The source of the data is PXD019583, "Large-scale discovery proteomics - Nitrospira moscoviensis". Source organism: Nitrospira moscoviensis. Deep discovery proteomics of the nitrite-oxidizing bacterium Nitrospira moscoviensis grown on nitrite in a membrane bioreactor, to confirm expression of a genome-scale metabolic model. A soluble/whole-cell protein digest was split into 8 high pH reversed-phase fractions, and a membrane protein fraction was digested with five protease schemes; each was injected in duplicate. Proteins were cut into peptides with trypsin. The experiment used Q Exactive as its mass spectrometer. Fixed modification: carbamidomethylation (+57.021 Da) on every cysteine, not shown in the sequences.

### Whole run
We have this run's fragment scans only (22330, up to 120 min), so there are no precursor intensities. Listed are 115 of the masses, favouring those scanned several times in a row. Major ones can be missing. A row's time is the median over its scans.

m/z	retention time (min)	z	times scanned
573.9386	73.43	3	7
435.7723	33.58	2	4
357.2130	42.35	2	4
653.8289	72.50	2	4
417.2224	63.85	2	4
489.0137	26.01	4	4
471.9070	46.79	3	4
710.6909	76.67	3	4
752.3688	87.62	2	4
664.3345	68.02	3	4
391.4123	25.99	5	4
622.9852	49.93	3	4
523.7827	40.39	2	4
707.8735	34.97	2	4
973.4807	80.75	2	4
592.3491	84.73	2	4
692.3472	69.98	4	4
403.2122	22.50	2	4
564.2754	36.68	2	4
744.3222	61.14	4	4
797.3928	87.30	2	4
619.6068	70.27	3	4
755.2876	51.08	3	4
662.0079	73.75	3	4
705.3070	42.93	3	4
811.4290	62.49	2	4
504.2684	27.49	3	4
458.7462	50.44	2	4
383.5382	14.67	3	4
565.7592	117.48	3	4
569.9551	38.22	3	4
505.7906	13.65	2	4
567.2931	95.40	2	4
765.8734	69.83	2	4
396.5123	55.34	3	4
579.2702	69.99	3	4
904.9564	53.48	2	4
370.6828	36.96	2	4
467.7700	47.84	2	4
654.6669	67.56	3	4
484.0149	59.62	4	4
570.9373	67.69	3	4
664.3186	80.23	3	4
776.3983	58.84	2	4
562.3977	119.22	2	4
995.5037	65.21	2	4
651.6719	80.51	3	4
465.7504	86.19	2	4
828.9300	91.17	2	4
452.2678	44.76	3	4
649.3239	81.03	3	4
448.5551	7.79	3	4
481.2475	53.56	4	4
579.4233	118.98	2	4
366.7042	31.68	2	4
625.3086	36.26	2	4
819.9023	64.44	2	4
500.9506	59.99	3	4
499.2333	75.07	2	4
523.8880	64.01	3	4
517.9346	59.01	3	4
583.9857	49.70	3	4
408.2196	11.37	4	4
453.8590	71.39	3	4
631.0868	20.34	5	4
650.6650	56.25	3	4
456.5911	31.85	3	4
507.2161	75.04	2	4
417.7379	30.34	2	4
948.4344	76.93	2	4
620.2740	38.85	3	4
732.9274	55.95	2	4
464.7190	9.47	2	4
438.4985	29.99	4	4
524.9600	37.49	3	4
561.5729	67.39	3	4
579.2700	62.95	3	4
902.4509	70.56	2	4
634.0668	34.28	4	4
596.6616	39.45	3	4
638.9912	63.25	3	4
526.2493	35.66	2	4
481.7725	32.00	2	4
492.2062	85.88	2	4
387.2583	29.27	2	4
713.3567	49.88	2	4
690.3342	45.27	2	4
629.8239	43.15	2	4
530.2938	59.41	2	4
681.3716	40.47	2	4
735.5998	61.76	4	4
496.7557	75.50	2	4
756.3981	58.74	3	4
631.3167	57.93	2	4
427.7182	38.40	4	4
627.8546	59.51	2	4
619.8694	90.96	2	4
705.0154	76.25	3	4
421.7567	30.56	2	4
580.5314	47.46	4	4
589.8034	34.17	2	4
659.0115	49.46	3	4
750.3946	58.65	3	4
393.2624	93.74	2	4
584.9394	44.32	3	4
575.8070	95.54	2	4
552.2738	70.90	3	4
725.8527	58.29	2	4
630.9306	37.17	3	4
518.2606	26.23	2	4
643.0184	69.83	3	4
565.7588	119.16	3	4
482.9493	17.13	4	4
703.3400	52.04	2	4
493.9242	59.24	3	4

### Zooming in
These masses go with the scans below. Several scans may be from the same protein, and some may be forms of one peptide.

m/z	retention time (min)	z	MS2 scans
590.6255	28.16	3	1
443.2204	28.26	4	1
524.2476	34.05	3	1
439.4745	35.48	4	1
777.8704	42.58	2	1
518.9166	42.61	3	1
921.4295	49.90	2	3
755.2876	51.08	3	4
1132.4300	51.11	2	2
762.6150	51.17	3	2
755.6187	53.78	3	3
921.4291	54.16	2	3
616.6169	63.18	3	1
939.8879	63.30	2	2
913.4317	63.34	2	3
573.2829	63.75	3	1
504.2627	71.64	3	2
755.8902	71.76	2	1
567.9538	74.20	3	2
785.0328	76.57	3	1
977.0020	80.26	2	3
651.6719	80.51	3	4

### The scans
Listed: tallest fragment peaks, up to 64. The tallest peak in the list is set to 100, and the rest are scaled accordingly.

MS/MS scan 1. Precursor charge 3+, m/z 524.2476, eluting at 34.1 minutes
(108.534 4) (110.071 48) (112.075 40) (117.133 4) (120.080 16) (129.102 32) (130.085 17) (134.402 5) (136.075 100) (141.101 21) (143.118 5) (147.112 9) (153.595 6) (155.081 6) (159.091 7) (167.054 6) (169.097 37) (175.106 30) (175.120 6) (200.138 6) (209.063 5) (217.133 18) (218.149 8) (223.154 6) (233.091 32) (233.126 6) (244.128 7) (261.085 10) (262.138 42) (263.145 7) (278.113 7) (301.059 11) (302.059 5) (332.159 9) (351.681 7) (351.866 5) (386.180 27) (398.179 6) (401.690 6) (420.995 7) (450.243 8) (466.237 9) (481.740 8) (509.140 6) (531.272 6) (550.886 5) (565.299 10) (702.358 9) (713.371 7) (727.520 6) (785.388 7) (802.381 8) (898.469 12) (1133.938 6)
Ion assignments:
- y1, 147.112
- y2, 218.149
- y4, 466.237
- y5, 565.299
- y6, 702.358
- y6++, 351.681
- y8++, 481.740
- b2, 278.113
- y1-H2O, 129.102
- y1-NH3, 130.085
- y2-H2O, 200.138
- y8-CH4SO, 898.469
- b2-NH3, 261.085
- internal PAY, 332.159
- internal PYH, 398.179
- immonium H, 110.071
- immonium Y, 136.075
Call: YNPAYPYHVTM[Oxidation]AK (confidence 99%)
Source protein: a variant or close relative of Putative Nitrite oxidoreductase, alpha subunit (NITMOv2_4538, A0A0K2GJY5)

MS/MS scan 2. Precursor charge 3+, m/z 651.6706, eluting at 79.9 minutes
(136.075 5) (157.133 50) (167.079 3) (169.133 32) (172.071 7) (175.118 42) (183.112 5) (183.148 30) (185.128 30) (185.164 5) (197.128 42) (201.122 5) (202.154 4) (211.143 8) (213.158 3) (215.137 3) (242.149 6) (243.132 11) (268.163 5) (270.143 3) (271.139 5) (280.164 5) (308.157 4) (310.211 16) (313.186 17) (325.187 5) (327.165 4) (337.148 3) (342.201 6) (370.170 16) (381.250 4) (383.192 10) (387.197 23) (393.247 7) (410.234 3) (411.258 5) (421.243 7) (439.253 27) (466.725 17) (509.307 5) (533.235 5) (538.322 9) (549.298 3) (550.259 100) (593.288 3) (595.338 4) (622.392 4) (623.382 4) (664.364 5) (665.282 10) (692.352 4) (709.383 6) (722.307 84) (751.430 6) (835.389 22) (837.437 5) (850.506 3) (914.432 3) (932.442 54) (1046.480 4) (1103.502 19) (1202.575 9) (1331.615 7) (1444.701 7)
Ion assignments:
- y1, 175.118
- y3, 387.197
- y4, 550.259
- y5, 665.282
- y6, 722.307
- y7, 835.389
- y8, 932.442
- y8++, 466.725
- y9, 1046.480
- y10, 1103.502
- y11, 1202.575
- y12, 1331.615
- y13, 1444.701
- b2, 185.128
- b3, 313.186
- b4, 410.234
- b5, 509.307
- b6, 622.392
- b7, 751.430
- b8, 850.506
- y3-NH3, 370.170
- y4-NH3, 533.235
- y8-H2O, 914.432
- a2, 157.133
- internal PV-CO, 169.133
- internal GN, 172.071
- internal PL-CO, 183.148
- internal VI-CO, 185.164
- internal PV, 197.128
- internal PL, 211.143
- internal VI, 213.158
- internal IE-CO, 215.137
- internal LQ, 242.149
- internal IE, 243.132
- internal PLG, 268.163
- internal VGN, 271.139
- internal PVI, 310.211
- internal QPV, 325.187
- internal VIE, 342.201
- internal PLGD, 383.192
- internal PVIE, 439.253
- internal PVIEV, 538.322
- internal PVIEVG, 595.338
- immonium Y, 136.075
Call: ALQPVIEVGNPLGDYPDR (confidence 99%)
Source protein: Putative Nitrite oxidoreductase, alpha subunit (NITMOv2_4538, A0A0K2GJY5)

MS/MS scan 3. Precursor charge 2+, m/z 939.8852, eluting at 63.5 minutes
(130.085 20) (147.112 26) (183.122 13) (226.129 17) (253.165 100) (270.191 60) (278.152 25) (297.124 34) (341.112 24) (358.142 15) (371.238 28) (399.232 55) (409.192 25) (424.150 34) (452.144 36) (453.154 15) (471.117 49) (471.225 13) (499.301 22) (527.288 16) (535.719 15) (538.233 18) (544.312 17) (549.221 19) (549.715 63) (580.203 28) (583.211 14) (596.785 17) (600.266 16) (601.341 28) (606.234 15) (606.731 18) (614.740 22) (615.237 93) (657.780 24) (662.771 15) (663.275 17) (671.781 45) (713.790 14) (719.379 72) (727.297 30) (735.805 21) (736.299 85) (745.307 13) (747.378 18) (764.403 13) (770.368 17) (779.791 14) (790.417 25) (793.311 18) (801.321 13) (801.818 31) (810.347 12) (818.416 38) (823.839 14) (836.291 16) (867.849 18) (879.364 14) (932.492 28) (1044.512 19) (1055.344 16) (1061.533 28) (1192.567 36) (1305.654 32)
Ion assignments:
- y1, 147.112
- y2, 278.152
- y3, 409.192
- y4, 538.233
- b2, 270.191
- b3, 399.232
- b4, 527.288
- b6, 747.378
- b7, 818.416
- b9++, 549.221
- b10++, 614.740
- b12++, 735.805
- b13++, 801.321
- y1-NH3, 130.085
- b2-NH3, 253.165
- b11-NH3++, 662.771
- b12-NH3++, 727.297
- a3, 371.238
- a4, 499.301
- a6, 719.379
- a7, 790.417
- b11-NH3++ isotope, 663.275
Call: LREQGYAPEMIEMMK and an iron(III) ion in place of three protons (+52.911 Da), position not fixed by the fragments (confidence 90%)
Source protein: Putative Nitrite oxidoreductase, alpha subunit (NITMOv2_4538, A0A0K2GJY5)

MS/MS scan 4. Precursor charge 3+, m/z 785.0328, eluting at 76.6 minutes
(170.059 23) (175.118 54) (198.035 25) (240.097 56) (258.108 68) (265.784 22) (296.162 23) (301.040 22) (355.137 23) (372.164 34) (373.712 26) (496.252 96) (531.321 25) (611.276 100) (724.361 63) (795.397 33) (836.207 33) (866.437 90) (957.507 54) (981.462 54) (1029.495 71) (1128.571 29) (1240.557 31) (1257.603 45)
Ion assignments:
- y1, 175.118
- y4, 496.252
- y5, 611.276
- y6, 724.361
- y7, 795.397
- y8, 866.437
- y9, 981.462
- b2, 258.108
- b2-H2O, 240.097
Call: EQVGWHYTNSGIDAALN[Deamidated]GTYR (confidence 90%)
Source protein: a variant or close relative of Putative Nitrite oxidoreductase, alpha subunit (NITMOv2_4538, A0A0K2GJY5)

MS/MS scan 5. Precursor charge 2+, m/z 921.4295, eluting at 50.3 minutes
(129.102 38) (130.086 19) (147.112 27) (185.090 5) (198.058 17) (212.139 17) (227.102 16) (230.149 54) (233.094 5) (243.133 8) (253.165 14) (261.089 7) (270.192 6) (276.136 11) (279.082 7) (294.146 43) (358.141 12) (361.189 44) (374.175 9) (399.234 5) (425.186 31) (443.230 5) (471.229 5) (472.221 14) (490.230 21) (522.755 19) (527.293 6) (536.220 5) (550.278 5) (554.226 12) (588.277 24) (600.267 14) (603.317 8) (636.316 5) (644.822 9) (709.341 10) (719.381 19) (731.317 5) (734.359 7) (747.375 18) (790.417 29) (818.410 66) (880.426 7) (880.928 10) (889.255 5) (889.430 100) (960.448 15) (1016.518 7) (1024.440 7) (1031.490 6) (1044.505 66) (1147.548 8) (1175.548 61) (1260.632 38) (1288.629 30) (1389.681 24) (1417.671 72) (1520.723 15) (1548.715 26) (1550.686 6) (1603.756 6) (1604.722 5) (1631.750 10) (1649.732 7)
Against scan 3, this peptide measures about 36.91 Da lighter. Shared peaks include scan 3's b2, b3, b4, b6, b7 and y1.
Ion assignments:
- y1, 147.112
- y2, 294.146
- y3, 425.186
- y4, 554.226
- y8, 1024.440
- b2, 270.192
- b3, 399.234
- b4, 527.293
- b6, 747.375
- b7, 818.410
- b9, 1044.505
- b9++, 522.755
- b10, 1175.548
- b10++, 588.277
- b11, 1288.629
- b11++, 644.822
- b12, 1417.671
- b12++, 709.341
- b13, 1548.715
- y1-H2O, 129.102
- y1-NH3, 130.086
- y2-CH4SO, 230.149
- y2-H2O, 276.136
- y3-CH4SO, 361.189
- y4-CH4SO, 490.230
- y4-H2O, 536.220
- y5-CH4SO, 603.317
- y6-CH4SO, 734.359
- y8-CH4SO, 960.448
- y9-CH4SO, 1031.490
- b2-NH3, 253.165
- b14-CH4SO, 1631.750
- a6, 719.381
- a7, 790.417
- a10, 1147.548
- a11, 1260.632
- a12, 1389.681
- a13, 1520.723
- p-CH4SO++, 889.430
- internal PE, 227.102
- internal EM-CO, 233.094
- internal IE, 243.133
- internal EM, 261.089
- internal MM[Oxidation], 279.082
- internal PEM, 358.141
- internal EMI, 374.175
- internal REQG, 471.229
- internal PEMIE, 600.267
Call: LREQGYAPEMIEMM[Oxidation]K (confidence 99%)
Source protein: Putative Nitrite oxidoreductase, alpha subunit (NITMOv2_4538, A0A0K2GJY5)

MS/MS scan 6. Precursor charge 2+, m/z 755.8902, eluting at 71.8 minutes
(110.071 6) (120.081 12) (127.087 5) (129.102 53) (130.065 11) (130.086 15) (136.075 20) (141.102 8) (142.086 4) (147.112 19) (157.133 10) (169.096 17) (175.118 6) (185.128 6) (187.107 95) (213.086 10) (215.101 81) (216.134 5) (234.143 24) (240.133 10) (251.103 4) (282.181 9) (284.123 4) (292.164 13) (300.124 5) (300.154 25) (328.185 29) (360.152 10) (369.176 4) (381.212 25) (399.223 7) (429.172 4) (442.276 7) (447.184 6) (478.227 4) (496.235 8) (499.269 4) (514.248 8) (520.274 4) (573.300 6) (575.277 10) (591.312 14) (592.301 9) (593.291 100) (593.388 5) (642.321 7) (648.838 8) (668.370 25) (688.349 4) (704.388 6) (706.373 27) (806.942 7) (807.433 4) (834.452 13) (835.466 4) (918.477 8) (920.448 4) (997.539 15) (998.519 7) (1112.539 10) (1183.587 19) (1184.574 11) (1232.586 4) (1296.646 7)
Ion assignments:
- y1, 147.112
- y2, 234.143
- y3, 381.212
- y4, 496.235
- y5, 593.291
- y6, 706.373
- y8, 997.539
- y8++, 499.269
- y10, 1183.587
- y10++, 592.301
- y11++, 648.838
- b2, 215.101
- b3, 328.185
- b4, 399.223
- b5, 514.248
- b8, 918.477
- y1-H2O, 129.102
- y1-NH3, 130.086
- y2-H2O, 216.134
- y4-H2O, 478.227
- y5-H2O, 575.277
- b9-NH3, 998.519
- a2, 187.107
- internal IA-CO, 157.133
- internal IA, 185.128
- internal PD, 213.086
- internal YK, 292.164
- internal IAD, 300.154
- internal PDF, 360.152
- internal PDFS, 447.184
- internal DYKL, 520.274
- immonium F, 120.081
- immonium Y, 136.075
Call: DVIADYKLPDFSK (confidence 99%)
Source protein: a variant or close relative of Putative Nitrite oxidoreductase, alpha subunit (NITMOv2_4538, A0A0K2GJY5)

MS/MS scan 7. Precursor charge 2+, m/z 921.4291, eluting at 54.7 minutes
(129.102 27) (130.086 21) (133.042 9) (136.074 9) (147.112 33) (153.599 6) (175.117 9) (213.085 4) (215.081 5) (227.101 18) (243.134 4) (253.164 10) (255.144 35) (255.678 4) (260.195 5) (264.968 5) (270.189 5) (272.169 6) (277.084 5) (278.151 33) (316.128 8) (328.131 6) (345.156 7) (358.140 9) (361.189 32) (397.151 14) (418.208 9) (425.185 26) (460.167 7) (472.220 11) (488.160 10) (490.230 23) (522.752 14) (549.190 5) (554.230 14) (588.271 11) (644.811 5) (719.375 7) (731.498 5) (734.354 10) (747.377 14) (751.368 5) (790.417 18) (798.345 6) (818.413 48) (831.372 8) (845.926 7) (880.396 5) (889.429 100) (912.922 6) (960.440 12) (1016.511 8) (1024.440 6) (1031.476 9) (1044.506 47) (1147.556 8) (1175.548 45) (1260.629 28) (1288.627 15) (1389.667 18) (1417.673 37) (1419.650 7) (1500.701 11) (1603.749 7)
Same precursor as scan 5, but 4 min later. A modification may sit on another residue here, which would move the fragments between the two sites. The peaks in common include scan 5's b10++, b11, b11++, b12, y1, y3, y4 and y8.
Ion assignments:
- y1, 147.112
- y2, 278.151
- y3, 425.185
- y4, 554.230
- y6, 798.345
- y8, 1024.440
- b2, 270.189
- b6, 747.377
- b7, 818.413
- b9, 1044.506
- b9++, 522.752
- b10, 1175.548
- b10++, 588.271
- b11, 1288.627
- b11++, 644.811
- b12, 1417.673
- y1-H2O, 129.102
- y1-NH3, 130.086
- y3-CH4SO, 361.189
- y4-CH4SO, 490.230
- y6-CH4SO, 734.354
- y8-CH4SO, 960.440
- y9-CH4SO, 1031.476
- b2-NH3, 253.164
- b13-CH4SO, 1500.701
- a6, 719.375
- a7, 790.417
- a9, 1016.511
- a10, 1147.556
- a11, 1260.629
- a12, 1389.667
- p-CH4SO++, 889.429
- p-NH3++, 912.922
- internal PE, 227.101
- internal IE, 243.134
- internal EM[Oxidation], 277.084
- internal PEM, 358.140
- immonium Y, 136.074
Call: LREQGYAPEMIEM[Oxidation]MK (confidence 90%) / LREQGYAPEMIEMM[Oxidation]K (confidence 5%)
The peaks do not settle the modification site.
Source protein: Putative Nitrite oxidoreductase, alpha subunit (NITMOv2_4538, A0A0K2GJY5)

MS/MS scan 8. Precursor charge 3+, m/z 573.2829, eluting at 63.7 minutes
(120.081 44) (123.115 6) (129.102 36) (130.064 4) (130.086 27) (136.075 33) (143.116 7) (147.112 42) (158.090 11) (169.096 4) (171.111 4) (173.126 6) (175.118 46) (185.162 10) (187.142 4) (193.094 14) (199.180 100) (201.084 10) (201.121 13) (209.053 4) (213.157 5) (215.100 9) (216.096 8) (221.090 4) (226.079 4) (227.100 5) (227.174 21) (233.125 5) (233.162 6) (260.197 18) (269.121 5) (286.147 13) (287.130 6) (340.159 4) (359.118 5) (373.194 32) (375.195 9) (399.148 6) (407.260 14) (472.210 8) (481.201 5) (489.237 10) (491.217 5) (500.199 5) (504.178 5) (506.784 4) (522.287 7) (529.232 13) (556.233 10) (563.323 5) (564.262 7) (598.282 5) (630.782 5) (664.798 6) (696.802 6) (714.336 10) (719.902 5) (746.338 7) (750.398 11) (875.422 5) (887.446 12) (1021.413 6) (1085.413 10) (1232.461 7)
Ion assignments:
- y1, 147.112
- y2, 260.197
- y3, 407.260
- y4, 522.287
- y6, 750.398
- y7, 887.446
- y11++, 696.802
- y12++, 746.338
- b2, 227.174
- y1-H2O, 129.102
- y1-NH3, 130.086
- y10-NH3++, 630.782
- y12-CH4SO++, 714.336
- a2, 199.180
- internal IV-CO, 185.162
- internal IV, 213.157
- internal VD, 215.100
- internal DEN, 359.118
- internal HDID, 481.201
- immonium F, 120.081
Call: IIVDENM[Oxidation]HDIDFLK (confidence 99%)
Source protein: a variant or close relative of Putative Nitrite oxidoreductase, alpha subunit (NITMOv2_4538, A0A0K2GJY5)

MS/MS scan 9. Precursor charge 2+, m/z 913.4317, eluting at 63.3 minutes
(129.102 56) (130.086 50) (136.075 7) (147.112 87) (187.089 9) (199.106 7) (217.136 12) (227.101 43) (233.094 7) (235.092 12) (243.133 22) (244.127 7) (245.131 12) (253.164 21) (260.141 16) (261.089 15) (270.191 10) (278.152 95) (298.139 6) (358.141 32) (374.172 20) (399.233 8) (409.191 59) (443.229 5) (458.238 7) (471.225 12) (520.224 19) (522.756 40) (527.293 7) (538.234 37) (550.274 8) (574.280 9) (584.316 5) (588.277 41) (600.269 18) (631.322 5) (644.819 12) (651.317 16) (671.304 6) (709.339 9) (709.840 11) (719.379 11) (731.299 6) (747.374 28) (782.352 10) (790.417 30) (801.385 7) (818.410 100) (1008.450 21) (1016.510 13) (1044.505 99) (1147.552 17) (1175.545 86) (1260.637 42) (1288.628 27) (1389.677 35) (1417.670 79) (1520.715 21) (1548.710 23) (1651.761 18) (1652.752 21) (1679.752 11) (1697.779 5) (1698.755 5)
Compared with scan 7, the neutral mass is about 15.99 Da lighter. Shared peaks include that scan's b9++, b10, b10++, b11, b11++, b12, y1 and y2. Shifted by that mass: that scan's y3 to 409.191, y4 to 538.234, y6 to 782.352, y8 to 1008.450.
Ion assignments:
- y1, 147.112
- y2, 278.152
- y3, 409.191
- y4, 538.234
- y5, 651.317
- y6, 782.352
- y8, 1008.450
- b2, 270.191
- b3, 399.233
- b4, 527.293
- b5, 584.316
- b6, 747.374
- b7, 818.410
- b8++, 458.238
- b9, 1044.505
- b9++, 522.756
- b10, 1175.545
- b10++, 588.277
- b11, 1288.628
- b11++, 644.819
- b12, 1417.670
- b12++, 709.339
- b13, 1548.710
- b14, 1679.752
- y1-H2O, 129.102
- y1-NH3, 130.086
- y2-H2O, 260.141
- y4-H2O, 520.224
- b2-NH3, 253.164
- b7-NH3, 801.385
- a6, 719.379
- a7, 790.417
- a9, 1016.510
- a10, 1147.552
- a11, 1260.637
- a12, 1389.677
- a13, 1520.715
- a14, 1651.761
- internal PE-CO, 199.106
- internal MI-CO, 217.136
- internal PE, 227.101
- internal EM-CO, 233.094
- internal IE, 243.133
- internal MI, 245.131
- internal EM, 261.089
- internal APE, 298.139
- internal PEM, 358.141
- internal EMI, 374.172
- internal REQG, 471.225
- internal PEMIE, 600.269
- immonium Y, 136.075
- b12++ isotope, 709.840
- a14 isotope, 1652.752
Call: LREQGYAPEMIEMMK (confidence 99%)
Source protein: Putative Nitrite oxidoreductase, alpha subunit (NITMOv2_4538, A0A0K2GJY5)

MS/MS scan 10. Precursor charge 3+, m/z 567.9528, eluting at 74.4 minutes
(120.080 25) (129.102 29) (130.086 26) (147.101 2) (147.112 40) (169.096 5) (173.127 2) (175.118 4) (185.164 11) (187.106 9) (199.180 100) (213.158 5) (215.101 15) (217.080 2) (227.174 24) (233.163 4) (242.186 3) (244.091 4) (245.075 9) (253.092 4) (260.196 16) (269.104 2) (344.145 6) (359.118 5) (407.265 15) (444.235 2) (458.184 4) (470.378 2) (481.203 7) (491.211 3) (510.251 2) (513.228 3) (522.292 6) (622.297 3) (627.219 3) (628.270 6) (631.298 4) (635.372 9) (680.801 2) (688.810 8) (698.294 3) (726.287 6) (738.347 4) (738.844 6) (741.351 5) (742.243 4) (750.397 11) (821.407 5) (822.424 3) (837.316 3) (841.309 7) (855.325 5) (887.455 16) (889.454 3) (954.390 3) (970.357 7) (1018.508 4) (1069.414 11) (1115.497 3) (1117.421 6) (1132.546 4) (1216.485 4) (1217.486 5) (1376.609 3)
Relative to scan 8, this peptide measures about 15.99 Da lighter. Recurring here: scan 8's b2, y1, y2, y3, y4, y6 and y7. Moved by the same mass, divided by the ion's charge: scan 8's y11++ to 688.810, y12++ to 738.347.
Ion assignments:
- y1, 147.112
- y2, 260.196
- y3, 407.265
- y4, 522.292
- y5, 635.372
- y6, 750.397
- y7, 887.455
- y7++, 444.235
- y8, 1018.508
- y9, 1132.546
- y10++, 631.298
- y11, 1376.609
- y11++, 688.810
- y12++, 738.347
- b2, 227.174
- y1-H2O, 129.102
- y1-NH3, 130.086
- y2-H2O, 242.186
- y9-NH3, 1115.497
- y10-H2O++, 622.297
- a2, 199.180
- internal IV-CO, 185.164
- internal VD-CO, 187.106
- internal IV, 213.158
- internal VD, 215.101
- internal DE-CO, 217.080
- internal EN, 244.091
- internal DE, 245.075
- internal HD, 253.092
- internal MH, 269.104
- internal VDE, 344.145
- internal DEN, 359.118
- internal VDEN, 458.184
- internal HDID, 481.203
- internal DIDF, 491.211
- immonium F, 120.080
- y12++ isotope, 738.844
Call: IIVDENMHDIDFLK (confidence 99%)
Source protein: a variant or close relative of Putative Nitrite oxidoreductase, alpha subunit (NITMOv2_4538, A0A0K2GJY5)

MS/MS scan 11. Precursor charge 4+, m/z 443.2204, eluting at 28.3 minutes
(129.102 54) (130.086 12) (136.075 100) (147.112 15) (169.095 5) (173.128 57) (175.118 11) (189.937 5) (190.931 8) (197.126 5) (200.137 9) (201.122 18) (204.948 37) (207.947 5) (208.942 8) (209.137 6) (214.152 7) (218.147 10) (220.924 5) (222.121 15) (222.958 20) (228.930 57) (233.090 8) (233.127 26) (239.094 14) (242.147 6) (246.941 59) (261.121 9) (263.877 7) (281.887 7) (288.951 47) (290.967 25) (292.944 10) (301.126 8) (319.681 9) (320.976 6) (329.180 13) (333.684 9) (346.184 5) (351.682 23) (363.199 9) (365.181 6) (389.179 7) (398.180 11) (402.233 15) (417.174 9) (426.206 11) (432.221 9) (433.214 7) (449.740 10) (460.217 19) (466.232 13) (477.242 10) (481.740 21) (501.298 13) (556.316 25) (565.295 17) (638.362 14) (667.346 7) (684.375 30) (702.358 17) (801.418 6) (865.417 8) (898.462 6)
Against scan 1, this peptide measures about 199.13 Da heavier. The peaks in common include scan 1's y1, y2, y4, y5, y6, y6++ and y8++. Moved by the same mass: scan 1's b2 to 477.242 (b4 here).
Ion assignments:
- y1, 147.112
- y2, 218.147
- y3, 365.181
- y4, 466.232
- y5, 565.295
- y6, 702.358
- y6++, 351.682
- y7, 865.417
- y7++, 433.214
- y8++, 481.740
- b2, 200.137
- b3, 363.199
- b4, 477.242
- y1-H2O, 129.102
- y1-NH3, 130.086
- y2-NH3, 201.122
- y4-CH4SO, 402.233
- y5-CH4SO, 501.298
- y6-CH4SO, 638.362
- y6-CH4SO++, 319.681
- y7-CH4SO, 801.418
- y8-CH4SO++, 449.740
- b4-NH3, 460.217
- internal PYH, 398.180
- immonium Y, 136.075
Call: AKYNPAYPYHVTM[Oxidation]AK (confidence 99%)
Source protein: a variant or close relative of Putative Nitrite oxidoreductase, alpha subunit (NITMOv2_4538, A0A0K2GJY5)

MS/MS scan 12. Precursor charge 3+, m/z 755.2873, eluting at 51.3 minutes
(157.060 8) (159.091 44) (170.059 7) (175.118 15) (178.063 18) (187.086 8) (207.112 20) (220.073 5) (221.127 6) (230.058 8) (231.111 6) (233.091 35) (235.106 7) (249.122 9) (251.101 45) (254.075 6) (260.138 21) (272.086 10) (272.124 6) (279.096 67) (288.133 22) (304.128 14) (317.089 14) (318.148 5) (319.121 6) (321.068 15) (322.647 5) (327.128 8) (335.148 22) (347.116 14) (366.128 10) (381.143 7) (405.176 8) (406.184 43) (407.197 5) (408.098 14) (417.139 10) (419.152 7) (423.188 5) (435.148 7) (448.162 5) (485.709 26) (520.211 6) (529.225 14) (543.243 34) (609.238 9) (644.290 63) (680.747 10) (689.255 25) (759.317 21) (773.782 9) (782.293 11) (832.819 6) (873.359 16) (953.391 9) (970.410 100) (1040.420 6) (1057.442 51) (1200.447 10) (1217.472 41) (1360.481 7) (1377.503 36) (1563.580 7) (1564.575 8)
Ion assignments:
- y1, 175.118
- y2, 335.148
- y3, 406.184
- y4, 543.243
- y4++, 272.124
- y5, 644.290
- y5++, 322.647
- y6, 759.317
- y7, 873.359
- y8, 970.410
- y8++, 485.709
- y9, 1057.442
- y9++, 529.225
- y10, 1217.472
- y10++, 609.238
- y11, 1377.503
- y11++, 689.255
- y12, 1563.580
- y12++, 782.293
- y13++, 832.819
- b2, 279.096
- b3, 366.128
- y8-NH3, 953.391
- y9-NH3, 1040.420
- y10-NH3, 1200.447
- y11-NH3, 1360.481
- y11-NH3++, 680.747
- y12-NH3++, 773.782
- b4-H2O, 435.148
- a2, 251.101
- internal SF-CO, 207.112
- internal FT-CO, 221.127
- internal FT-H2O, 231.111
- internal SF, 235.106
- internal FT, 249.122
- internal TW-CO, 260.138
- internal TW, 288.133
- internal WC-CO, 319.121
- internal CC, 321.068
- internal PND, 327.128
- internal WC, 347.116
- internal CCS, 408.098
- internal SSFT, 423.188
- internal TWC, 448.162
- immonium W, 159.091
- y12 isotope, 1564.575
Call: YDSSFTWCCSPNDTHACR (confidence 99%)
Source protein: Putative Nitrite oxidoreductase, alpha subunit (NITMOv2_4538, A0A0K2GJY5)

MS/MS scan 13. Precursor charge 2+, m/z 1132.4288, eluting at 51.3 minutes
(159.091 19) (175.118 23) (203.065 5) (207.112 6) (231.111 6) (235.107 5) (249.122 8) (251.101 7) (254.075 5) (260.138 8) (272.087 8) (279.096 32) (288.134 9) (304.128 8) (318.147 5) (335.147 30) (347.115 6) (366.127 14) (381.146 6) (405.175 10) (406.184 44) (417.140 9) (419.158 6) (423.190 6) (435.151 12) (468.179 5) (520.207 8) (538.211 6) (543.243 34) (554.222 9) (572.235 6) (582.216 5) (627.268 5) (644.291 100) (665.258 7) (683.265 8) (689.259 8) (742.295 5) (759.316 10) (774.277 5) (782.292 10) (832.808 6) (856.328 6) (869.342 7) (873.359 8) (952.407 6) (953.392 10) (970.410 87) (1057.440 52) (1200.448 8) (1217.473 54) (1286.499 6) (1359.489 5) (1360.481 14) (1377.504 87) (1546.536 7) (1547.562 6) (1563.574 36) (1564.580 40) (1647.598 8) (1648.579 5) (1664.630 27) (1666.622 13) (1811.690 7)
The same neutral mass as scan 12, in a different charge state and at about the same time. Recurring here: that scan's y8, y9, y10, y11, y11++, y12, y12++ and y13++.
Ion assignments:
- y1, 175.118
- y2, 335.147
- y3, 406.184
- y4, 543.243
- y5, 644.291
- y6, 759.316
- y7, 873.359
- y8, 970.410
- y9, 1057.440
- y10, 1217.473
- y11, 1377.504
- y11++, 689.259
- y12, 1563.574
- y12++, 782.292
- y13, 1664.630
- y13++, 832.808
- y14, 1811.690
- b2, 279.096
- b3, 366.127
- y5-NH3, 627.268
- y6-NH3, 742.295
- y7-NH3, 856.328
- y8-H2O, 952.407
- y8-NH3, 953.392
- y10-NH3, 1200.448
- y11-H2O, 1359.489
- y11-NH3, 1360.481
- y12-NH3, 1546.536
- y13-NH3, 1647.598
- b4-H2O, 435.151
- b5-H2O, 582.216
- b6-H2O, 683.265
- b7-H2O, 869.342
- a2, 251.101
- internal DS, 203.065
- internal SF-CO, 207.112
- internal FT-H2O, 231.111
- internal SF, 235.107
- internal FT, 249.122
- internal TW-CO, 260.138
- internal TW, 288.134
- internal WC, 347.115
- internal NDTH, 468.179
- immonium W, 159.091
- y12 isotope, 1564.580
Call: YDSSFTWCCSPNDTHACR (confidence 99%)
Source protein: Putative Nitrite oxidoreductase, alpha subunit (NITMOv2_4538, A0A0K2GJY5)

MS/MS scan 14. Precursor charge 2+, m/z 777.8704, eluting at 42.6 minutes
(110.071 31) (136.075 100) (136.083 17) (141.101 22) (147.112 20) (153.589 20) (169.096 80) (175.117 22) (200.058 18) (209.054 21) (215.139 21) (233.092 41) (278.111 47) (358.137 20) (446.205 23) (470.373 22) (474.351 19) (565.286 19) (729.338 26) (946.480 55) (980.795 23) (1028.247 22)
Ion assignments:
- y1, 147.112
- y8, 946.480
- b2, 278.111
- b4, 446.205
- b3-NH3, 358.137
- internal PA-CO, 141.101
- internal PA, 169.096
- internal PAYPYH, 729.338
- immonium H, 110.071
- immonium Y, 136.075
Call: YNPAYPYHVTMAK (confidence 90%)
Source protein: a variant or close relative of Putative Nitrite oxidoreductase, alpha subunit (NITMOv2_4538, A0A0K2GJY5)

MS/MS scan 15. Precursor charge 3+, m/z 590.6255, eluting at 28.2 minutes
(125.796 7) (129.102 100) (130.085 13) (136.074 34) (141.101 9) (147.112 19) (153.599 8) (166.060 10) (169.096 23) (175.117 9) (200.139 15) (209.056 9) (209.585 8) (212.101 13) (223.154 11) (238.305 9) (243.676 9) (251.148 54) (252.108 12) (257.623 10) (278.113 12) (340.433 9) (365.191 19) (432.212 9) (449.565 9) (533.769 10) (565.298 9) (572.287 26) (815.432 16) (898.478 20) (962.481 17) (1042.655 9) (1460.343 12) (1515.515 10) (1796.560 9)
Same neutral mass as scan 11, in a different charge state and at about the same time. Shared peaks include scan 11's b2, y1, y3 and y5.
Ion assignments:
- y1, 147.112
- y3, 365.191
- y5, 565.298
- y8, 962.481
- b2, 200.139
- y1-H2O, 129.102
- y1-NH3, 130.085
- y8-CH4SO, 898.478
- immonium Y, 136.074
Call: AKYNPAYPYHVTM[Oxidation]AK (confidence 90%)
Source protein: a variant or close relative of Putative Nitrite oxidoreductase, alpha subunit (NITMOv2_4538, A0A0K2GJY5)

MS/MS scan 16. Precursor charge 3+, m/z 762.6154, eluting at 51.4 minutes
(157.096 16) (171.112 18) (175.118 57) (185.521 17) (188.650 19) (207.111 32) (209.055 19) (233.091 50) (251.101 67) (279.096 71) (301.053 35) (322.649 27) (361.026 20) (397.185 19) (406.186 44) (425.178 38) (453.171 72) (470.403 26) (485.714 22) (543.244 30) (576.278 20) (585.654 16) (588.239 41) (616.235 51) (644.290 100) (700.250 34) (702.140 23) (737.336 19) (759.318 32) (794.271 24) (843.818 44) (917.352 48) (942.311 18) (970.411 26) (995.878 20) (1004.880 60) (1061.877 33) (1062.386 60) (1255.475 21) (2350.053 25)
Ion assignments: no ion series assigned
Call: none found

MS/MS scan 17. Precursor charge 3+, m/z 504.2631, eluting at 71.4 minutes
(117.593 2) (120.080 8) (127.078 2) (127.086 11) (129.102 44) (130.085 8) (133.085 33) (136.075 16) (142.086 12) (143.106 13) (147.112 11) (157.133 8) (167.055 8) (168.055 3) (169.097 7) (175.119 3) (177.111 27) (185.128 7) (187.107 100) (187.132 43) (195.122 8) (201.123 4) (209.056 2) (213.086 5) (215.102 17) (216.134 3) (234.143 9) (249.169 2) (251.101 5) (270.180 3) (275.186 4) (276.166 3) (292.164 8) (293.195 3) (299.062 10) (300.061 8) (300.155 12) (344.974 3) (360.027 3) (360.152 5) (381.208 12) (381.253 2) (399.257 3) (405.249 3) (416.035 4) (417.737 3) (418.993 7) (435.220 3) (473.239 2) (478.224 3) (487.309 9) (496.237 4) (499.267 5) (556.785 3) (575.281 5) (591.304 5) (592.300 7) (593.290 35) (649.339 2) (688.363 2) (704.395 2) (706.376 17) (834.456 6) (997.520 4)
Same neutral mass as scan 6, at another charge and at about the same time. The peaks in common include scan 6's y2, y3, y4, y5, y6, y8, y8++ and y10++.
Ion assignments:
- y1, 147.112
- y2, 234.143
- y3, 381.208
- y4, 496.237
- y5, 593.290
- y6, 706.376
- y7, 834.456
- y7++, 417.737
- y8, 997.520
- y8++, 499.267
- y9++, 556.785
- y10++, 592.300
- b2, 215.102
- y1-H2O, 129.102
- y1-NH3, 130.085
- y2-H2O, 216.134
- y4-H2O, 478.224
- y5-H2O, 575.281
- y6-H2O, 688.363
- a2, 187.107
- internal IA-CO, 157.133
- internal IA, 185.128
- internal PD, 213.086
- internal YK, 292.164
- internal IAD, 300.155
- internal PDF, 360.152
- internal YKL, 405.249
- internal LPDF, 473.239
- immonium F, 120.080
- immonium Y, 136.075
Call: DVIADYKLPDFSK (confidence 99%)
Source protein: a variant or close relative of Putative Nitrite oxidoreductase, alpha subunit (NITMOv2_4538, A0A0K2GJY5)

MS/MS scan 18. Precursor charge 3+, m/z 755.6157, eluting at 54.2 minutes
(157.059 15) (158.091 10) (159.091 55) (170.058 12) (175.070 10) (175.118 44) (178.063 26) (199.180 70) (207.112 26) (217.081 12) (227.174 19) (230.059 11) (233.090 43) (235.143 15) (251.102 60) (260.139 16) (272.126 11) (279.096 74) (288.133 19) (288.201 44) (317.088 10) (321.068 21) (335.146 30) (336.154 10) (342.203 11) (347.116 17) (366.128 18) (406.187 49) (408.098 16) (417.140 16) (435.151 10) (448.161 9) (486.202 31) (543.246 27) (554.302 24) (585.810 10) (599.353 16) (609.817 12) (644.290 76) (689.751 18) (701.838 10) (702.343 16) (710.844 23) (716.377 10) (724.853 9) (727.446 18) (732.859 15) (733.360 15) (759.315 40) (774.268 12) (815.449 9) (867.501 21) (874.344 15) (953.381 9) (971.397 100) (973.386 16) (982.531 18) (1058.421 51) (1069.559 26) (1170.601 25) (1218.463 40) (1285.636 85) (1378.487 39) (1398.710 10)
Against scan 13, this peptide measures about 0.98 Da heavier. Shared peaks include scan 13's b2, b3, y1, y2, y3, y4, y5 and y6. Moved by the same mass: that scan's y7 to 874.344, y8 to 971.397, y9 to 1058.421, y10 to 1218.463, y11 to 1378.487.
Ion assignments:
- y1, 175.118
- y2, 335.146
- y3, 406.187
- y4, 543.246
- y4++, 272.126
- y5, 644.290
- y6, 759.315
- y7, 874.344
- y8, 971.397
- y8++, 486.202
- y9, 1058.421
- y10, 1218.463
- y11, 1378.487
- y11++, 689.751
- b2, 279.096
- b3, 366.128
- y1-NH3, 158.091
- y8-H2O, 953.381
- y12-NH3++, 774.268
- b4-H2O, 435.151
- a2, 251.102
- internal SS-H2O, 157.059
- internal SS, 175.070
- internal DT, 217.081
- internal TW-CO, 260.139
- internal TW, 288.133
- internal CC, 321.068
- internal SFT, 336.154
- internal WC, 347.116
- internal CCS, 408.098
- internal TWC, 448.161
- immonium W, 159.091
Call: YDSSFTWCCSPN[Deamidated]DTHACR (confidence 99%)
Source protein: Putative Nitrite oxidoreductase, alpha subunit (NITMOv2_4538, A0A0K2GJY5)

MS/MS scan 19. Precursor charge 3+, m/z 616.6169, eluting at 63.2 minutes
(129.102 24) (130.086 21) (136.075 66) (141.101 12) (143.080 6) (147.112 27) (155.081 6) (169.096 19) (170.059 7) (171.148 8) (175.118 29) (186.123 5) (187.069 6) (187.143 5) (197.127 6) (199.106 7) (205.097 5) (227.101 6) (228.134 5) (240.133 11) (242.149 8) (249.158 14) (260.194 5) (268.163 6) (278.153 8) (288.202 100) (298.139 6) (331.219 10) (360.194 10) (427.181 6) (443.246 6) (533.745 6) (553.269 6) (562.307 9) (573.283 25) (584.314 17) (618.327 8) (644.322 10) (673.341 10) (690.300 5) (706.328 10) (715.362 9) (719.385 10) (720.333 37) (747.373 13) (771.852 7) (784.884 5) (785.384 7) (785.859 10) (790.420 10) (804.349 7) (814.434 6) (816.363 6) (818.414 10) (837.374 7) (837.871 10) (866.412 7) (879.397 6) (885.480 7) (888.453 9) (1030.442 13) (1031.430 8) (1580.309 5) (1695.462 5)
Against scan 9, the neutral mass is about 21.98 Da heavier. Recurring here: that scan's b5, b6, b7, y1 and y2. Shifted by that mass, divided by the ion's charge: that scan's b9++ to 533.745, b12++ to 720.333, y8 to 1030.442.
Ion assignments:
- y1, 147.112
- y2, 278.153
- y3++, 205.097
- y8, 1030.442
- b5, 584.314
- b6, 747.373
- b7, 818.414
- b9++, 533.745
- b12++, 720.333
- b13++, 785.859
- y1-H2O, 129.102
- y1-NH3, 130.086
- a6, 719.385
- a7, 790.420
- immonium Y, 136.075
Call: LREQGYAPEMIEMMK, carrying a sodium ion in place of a proton (+21.982 Da) at an undetermined site (confidence 90%)
Source protein: Putative Nitrite oxidoreductase, alpha subunit (NITMOv2_4538, A0A0K2GJY5)

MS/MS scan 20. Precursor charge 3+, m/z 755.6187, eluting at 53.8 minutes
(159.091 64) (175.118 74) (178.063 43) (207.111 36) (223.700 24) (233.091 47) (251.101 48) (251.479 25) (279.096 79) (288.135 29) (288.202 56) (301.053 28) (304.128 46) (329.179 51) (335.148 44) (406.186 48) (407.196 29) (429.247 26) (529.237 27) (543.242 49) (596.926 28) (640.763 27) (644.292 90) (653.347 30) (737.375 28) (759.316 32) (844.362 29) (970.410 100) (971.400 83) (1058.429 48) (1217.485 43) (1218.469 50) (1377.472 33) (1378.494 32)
The same precursor as scan 18 and at about the same time. The peaks in common include scan 18's y3, y4, y5, y6, y8, y9, y10 and y11.
Ion assignments:
- y1, 175.118
- y2, 335.148
- y3, 406.186
- y4, 543.242
- y5, 644.292
- y6, 759.316
- y8, 971.400
- y9, 1058.429
- y10, 1218.469
- y11, 1378.494
- b2, 279.096
- a2, 251.101
- internal TW, 288.135
- immonium W, 159.091
Call: YDSSFTWCCSPN[Deamidated]DTHACR (confidence 95%)
Source protein: Putative Nitrite oxidoreductase, alpha subunit (NITMOv2_4538, A0A0K2GJY5)

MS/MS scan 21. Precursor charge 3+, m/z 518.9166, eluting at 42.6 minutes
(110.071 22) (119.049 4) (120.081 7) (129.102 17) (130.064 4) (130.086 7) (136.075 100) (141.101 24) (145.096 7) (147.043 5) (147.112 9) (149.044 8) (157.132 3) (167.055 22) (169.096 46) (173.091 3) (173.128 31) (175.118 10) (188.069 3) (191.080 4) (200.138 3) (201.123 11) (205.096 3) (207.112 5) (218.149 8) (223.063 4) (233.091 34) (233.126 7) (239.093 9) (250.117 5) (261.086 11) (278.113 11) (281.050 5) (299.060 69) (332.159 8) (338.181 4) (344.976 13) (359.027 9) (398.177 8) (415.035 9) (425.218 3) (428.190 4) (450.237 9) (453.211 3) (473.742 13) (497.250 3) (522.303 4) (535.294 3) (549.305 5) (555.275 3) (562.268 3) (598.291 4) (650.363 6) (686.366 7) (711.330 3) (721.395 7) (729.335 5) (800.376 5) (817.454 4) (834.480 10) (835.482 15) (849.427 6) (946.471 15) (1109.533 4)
The same neutral mass as scan 14, at another charge and at about the same time. Recurring here: scan 14's b2, y1 and y8.
Ion assignments:
- y1, 147.112
- y2, 218.149
- y4, 450.237
- y5, 549.305
- y6, 686.366
- y7, 849.427
- y7++, 425.218
- y8, 946.471
- y8++, 473.742
- y9, 1109.533
- y9++, 555.275
- b2, 278.113
- y1-H2O, 129.102
- y1-NH3, 130.086
- y2-H2O, 200.138
- y2-NH3, 201.123
- b2-NH3, 261.086
- b4-H2O, 428.190
- a2, 250.117
- internal PAY, 332.159
- internal HVT, 338.181
- internal PYHV, 497.250
- internal PAYPYH, 729.335
- immonium H, 110.071
- immonium Y, 136.075
Call: YNPAYPYHVTMAK (confidence 99%)
Source protein: a variant or close relative of Putative Nitrite oxidoreductase, alpha subunit (NITMOv2_4538, A0A0K2GJY5)

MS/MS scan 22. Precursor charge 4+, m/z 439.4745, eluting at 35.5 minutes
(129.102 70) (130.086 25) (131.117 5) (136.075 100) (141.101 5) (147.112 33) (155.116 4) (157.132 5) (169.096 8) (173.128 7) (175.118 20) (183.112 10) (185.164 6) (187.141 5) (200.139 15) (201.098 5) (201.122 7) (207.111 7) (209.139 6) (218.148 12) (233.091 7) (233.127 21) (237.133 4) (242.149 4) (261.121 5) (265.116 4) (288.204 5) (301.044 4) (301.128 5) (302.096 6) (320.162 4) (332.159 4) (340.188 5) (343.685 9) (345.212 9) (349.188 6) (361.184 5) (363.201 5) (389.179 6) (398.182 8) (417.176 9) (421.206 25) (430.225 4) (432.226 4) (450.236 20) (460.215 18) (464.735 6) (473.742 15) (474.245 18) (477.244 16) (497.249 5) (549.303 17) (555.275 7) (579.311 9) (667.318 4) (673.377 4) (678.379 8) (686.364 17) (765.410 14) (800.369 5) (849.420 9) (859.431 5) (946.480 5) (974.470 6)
Ion assignments:
- y1, 147.112
- y2, 218.148
- y3, 349.188
- y4, 450.236
- y5, 549.303
- y6, 686.364
- y6++, 343.685
- y7, 849.420
- y8, 946.480
- y8++, 473.742
- y9++, 555.275
- b2, 200.139
- b3, 363.201
- b4, 477.244
- y1-H2O, 129.102
- y1-NH3, 130.086
- y2-NH3, 201.122
- y3-NH3, 332.159
- y4-H2O, 432.226
- y8-H2O++, 464.735
- b2-NH3, 183.112
- b4-NH3, 460.215
- internal PA-CO, 141.101
- internal PA, 169.096
- internal HV-CO, 209.139
- internal YP-CO, 233.127
- internal HV, 237.133
- internal YP, 261.121
- internal YH, 301.128
- internal PYH, 398.182
- internal PYHV, 497.249
- immonium Y, 136.075
- y8++ isotope, 474.245
Call: AKYNPAYPYHVTMAK picked at isotope +1 (confidence 99%)
Source protein: a variant or close relative of Putative Nitrite oxidoreductase, alpha subunit (NITMOv2_4538, A0A0K2GJY5)

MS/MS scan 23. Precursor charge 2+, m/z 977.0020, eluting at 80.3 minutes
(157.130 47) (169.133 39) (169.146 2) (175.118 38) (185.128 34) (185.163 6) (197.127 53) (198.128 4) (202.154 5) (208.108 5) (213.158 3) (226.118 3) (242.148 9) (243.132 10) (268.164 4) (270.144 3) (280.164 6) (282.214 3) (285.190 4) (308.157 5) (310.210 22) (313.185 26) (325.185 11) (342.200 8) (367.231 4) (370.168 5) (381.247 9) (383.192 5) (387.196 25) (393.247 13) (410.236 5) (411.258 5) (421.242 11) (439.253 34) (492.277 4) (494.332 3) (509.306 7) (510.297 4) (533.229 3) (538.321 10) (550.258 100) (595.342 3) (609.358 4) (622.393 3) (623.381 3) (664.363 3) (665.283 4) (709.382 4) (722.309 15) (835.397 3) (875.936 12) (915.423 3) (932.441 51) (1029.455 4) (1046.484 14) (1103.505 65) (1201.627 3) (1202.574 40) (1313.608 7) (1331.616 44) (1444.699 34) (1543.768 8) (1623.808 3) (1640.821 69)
The same neutral mass as scan 2, at another charge and at about the same time. Shared peaks include scan 2's y6, y7, y8, y9, y10, y11, y12 and y13.
Ion assignments:
- y1, 175.118
- y3, 387.196
- y4, 550.258
- y5, 665.283
- y6, 722.309
- y7, 835.397
- y8, 932.441
- y9, 1046.484
- y10, 1103.505
- y11, 1202.574
- y12, 1331.616
- y13, 1444.699
- y14, 1543.768
- y15, 1640.821
- b2, 185.128
- b3, 313.185
- b4, 410.236
- b5, 509.306
- b6, 622.393
- y3-NH3, 370.168
- y4-NH3, 533.229
- y8-NH3, 915.423
- y9-NH3, 1029.455
- y12-H2O, 1313.608
- y16-H2O++, 875.936
- b5-NH3, 492.277
- a2, 157.130
- a3, 285.190
- internal PV-CO, 169.133
- internal VI-CO, 185.163
- internal PV, 197.127
- internal VI, 213.158
- internal QP, 226.118
- internal LQ, 242.148
- internal IE, 243.132
- internal PLG, 268.164
- internal PVI, 310.210
- internal QPV, 325.185
- internal VIE, 342.200
- internal PLGD, 383.192
- internal PVIE, 439.253
- internal PVIEV, 538.321
- internal PVIEVG, 595.342
Call: ALQPVIEVGNPLGDYPDR (confidence 99%)
Source protein: Putative Nitrite oxidoreductase, alpha subunit (NITMOv2_4538, A0A0K2GJY5)

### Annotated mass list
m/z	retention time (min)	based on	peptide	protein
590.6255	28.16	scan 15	AKYNPAYPYHVTM[Oxidation]AK	a variant or close relative of Putative Nitrite oxidoreductase, alpha subunit (A0A0K2GJY5)
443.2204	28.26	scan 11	AKYNPAYPYHVTM[Oxidation]AK	a variant or close relative of Putative Nitrite oxidoreductase, alpha subunit (A0A0K2GJY5)
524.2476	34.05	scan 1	YNPAYPYHVTM[Oxidation]AK	a variant or close relative of Putative Nitrite oxidoreductase, alpha subunit (A0A0K2GJY5)
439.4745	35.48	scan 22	AKYNPAYPYHVTMAK picked at isotope +1	a variant or close relative of Putative Nitrite oxidoreductase, alpha subunit (A0A0K2GJY5)
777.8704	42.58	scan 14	YNPAYPYHVTMAK	a variant or close relative of Putative Nitrite oxidoreductase, alpha subunit (A0A0K2GJY5)
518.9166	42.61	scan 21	YNPAYPYHVTMAK	a variant or close relative of Putative Nitrite oxidoreductase, alpha subunit (A0A0K2GJY5)
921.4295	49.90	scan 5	LREQGYAPEMIEMM[Oxidation]K	Putative Nitrite oxidoreductase, alpha subunit (A0A0K2GJY5)
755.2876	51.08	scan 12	YDSSFTWCCSPNDTHACR	Putative Nitrite oxidoreductase, alpha subunit (A0A0K2GJY5)
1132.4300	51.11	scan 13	YDSSFTWCCSPNDTHACR	Putative Nitrite oxidoreductase, alpha subunit (A0A0K2GJY5)
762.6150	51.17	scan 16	no label	-
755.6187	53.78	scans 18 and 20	YDSSFTWCCSPN[Deamidated]DTHACR	Putative Nitrite oxidoreductase, alpha subunit (A0A0K2GJY5)
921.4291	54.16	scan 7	LREQGYAPEMIEM[Oxidation]MK (site uncertain)	Putative Nitrite oxidoreductase, alpha subunit (A0A0K2GJY5)
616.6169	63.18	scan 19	LREQGYAPEMIEMMK plus a sodium ion in place of a proton (+21.982 Da), site not determined	Putative Nitrite oxidoreductase, alpha subunit (A0A0K2GJY5)
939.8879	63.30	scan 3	LREQGYAPEMIEMMK with an iron(III) ion in place of three protons (+52.911 Da); the site is not settled	Putative Nitrite oxidoreductase, alpha subunit (A0A0K2GJY5)
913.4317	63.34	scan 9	LREQGYAPEMIEMMK	Putative Nitrite oxidoreductase, alpha subunit (A0A0K2GJY5)
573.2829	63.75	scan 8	IIVDENM[Oxidation]HDIDFLK	a variant or close relative of Putative Nitrite oxidoreductase, alpha subunit (A0A0K2GJY5)
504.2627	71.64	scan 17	DVIADYKLPDFSK	a variant or close relative of Putative Nitrite oxidoreductase, alpha subunit (A0A0K2GJY5)
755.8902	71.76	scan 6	DVIADYKLPDFSK	a variant or close relative of Putative Nitrite oxidoreductase, alpha subunit (A0A0K2GJY5)
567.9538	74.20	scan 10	IIVDENMHDIDFLK	a variant or close relative of Putative Nitrite oxidoreductase, alpha subunit (A0A0K2GJY5)
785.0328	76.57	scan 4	EQVGWHYTNSGIDAALN[Deamidated]GTYR	a variant or close relative of Putative Nitrite oxidoreductase, alpha subunit (A0A0K2GJY5)
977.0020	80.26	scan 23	ALQPVIEVGNPLGDYPDR	Putative Nitrite oxidoreductase, alpha subunit (A0A0K2GJY5)
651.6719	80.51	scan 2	ALQPVIEVGNPLGDYPDR	Putative Nitrite oxidoreductase, alpha subunit (A0A0K2GJY5)

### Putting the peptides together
- Scans 1, 2, 3, 4, 5, 6, 7, 8, 9, 10, 11, 12, 13, 14, 15, 17, 18, 19, 20, 21, 22 and 23: 8 peptides of Putative Nitrite oxidoreductase, alpha subunit (NITMOv2_4538, A0A0K2GJY5) or of its close relatives.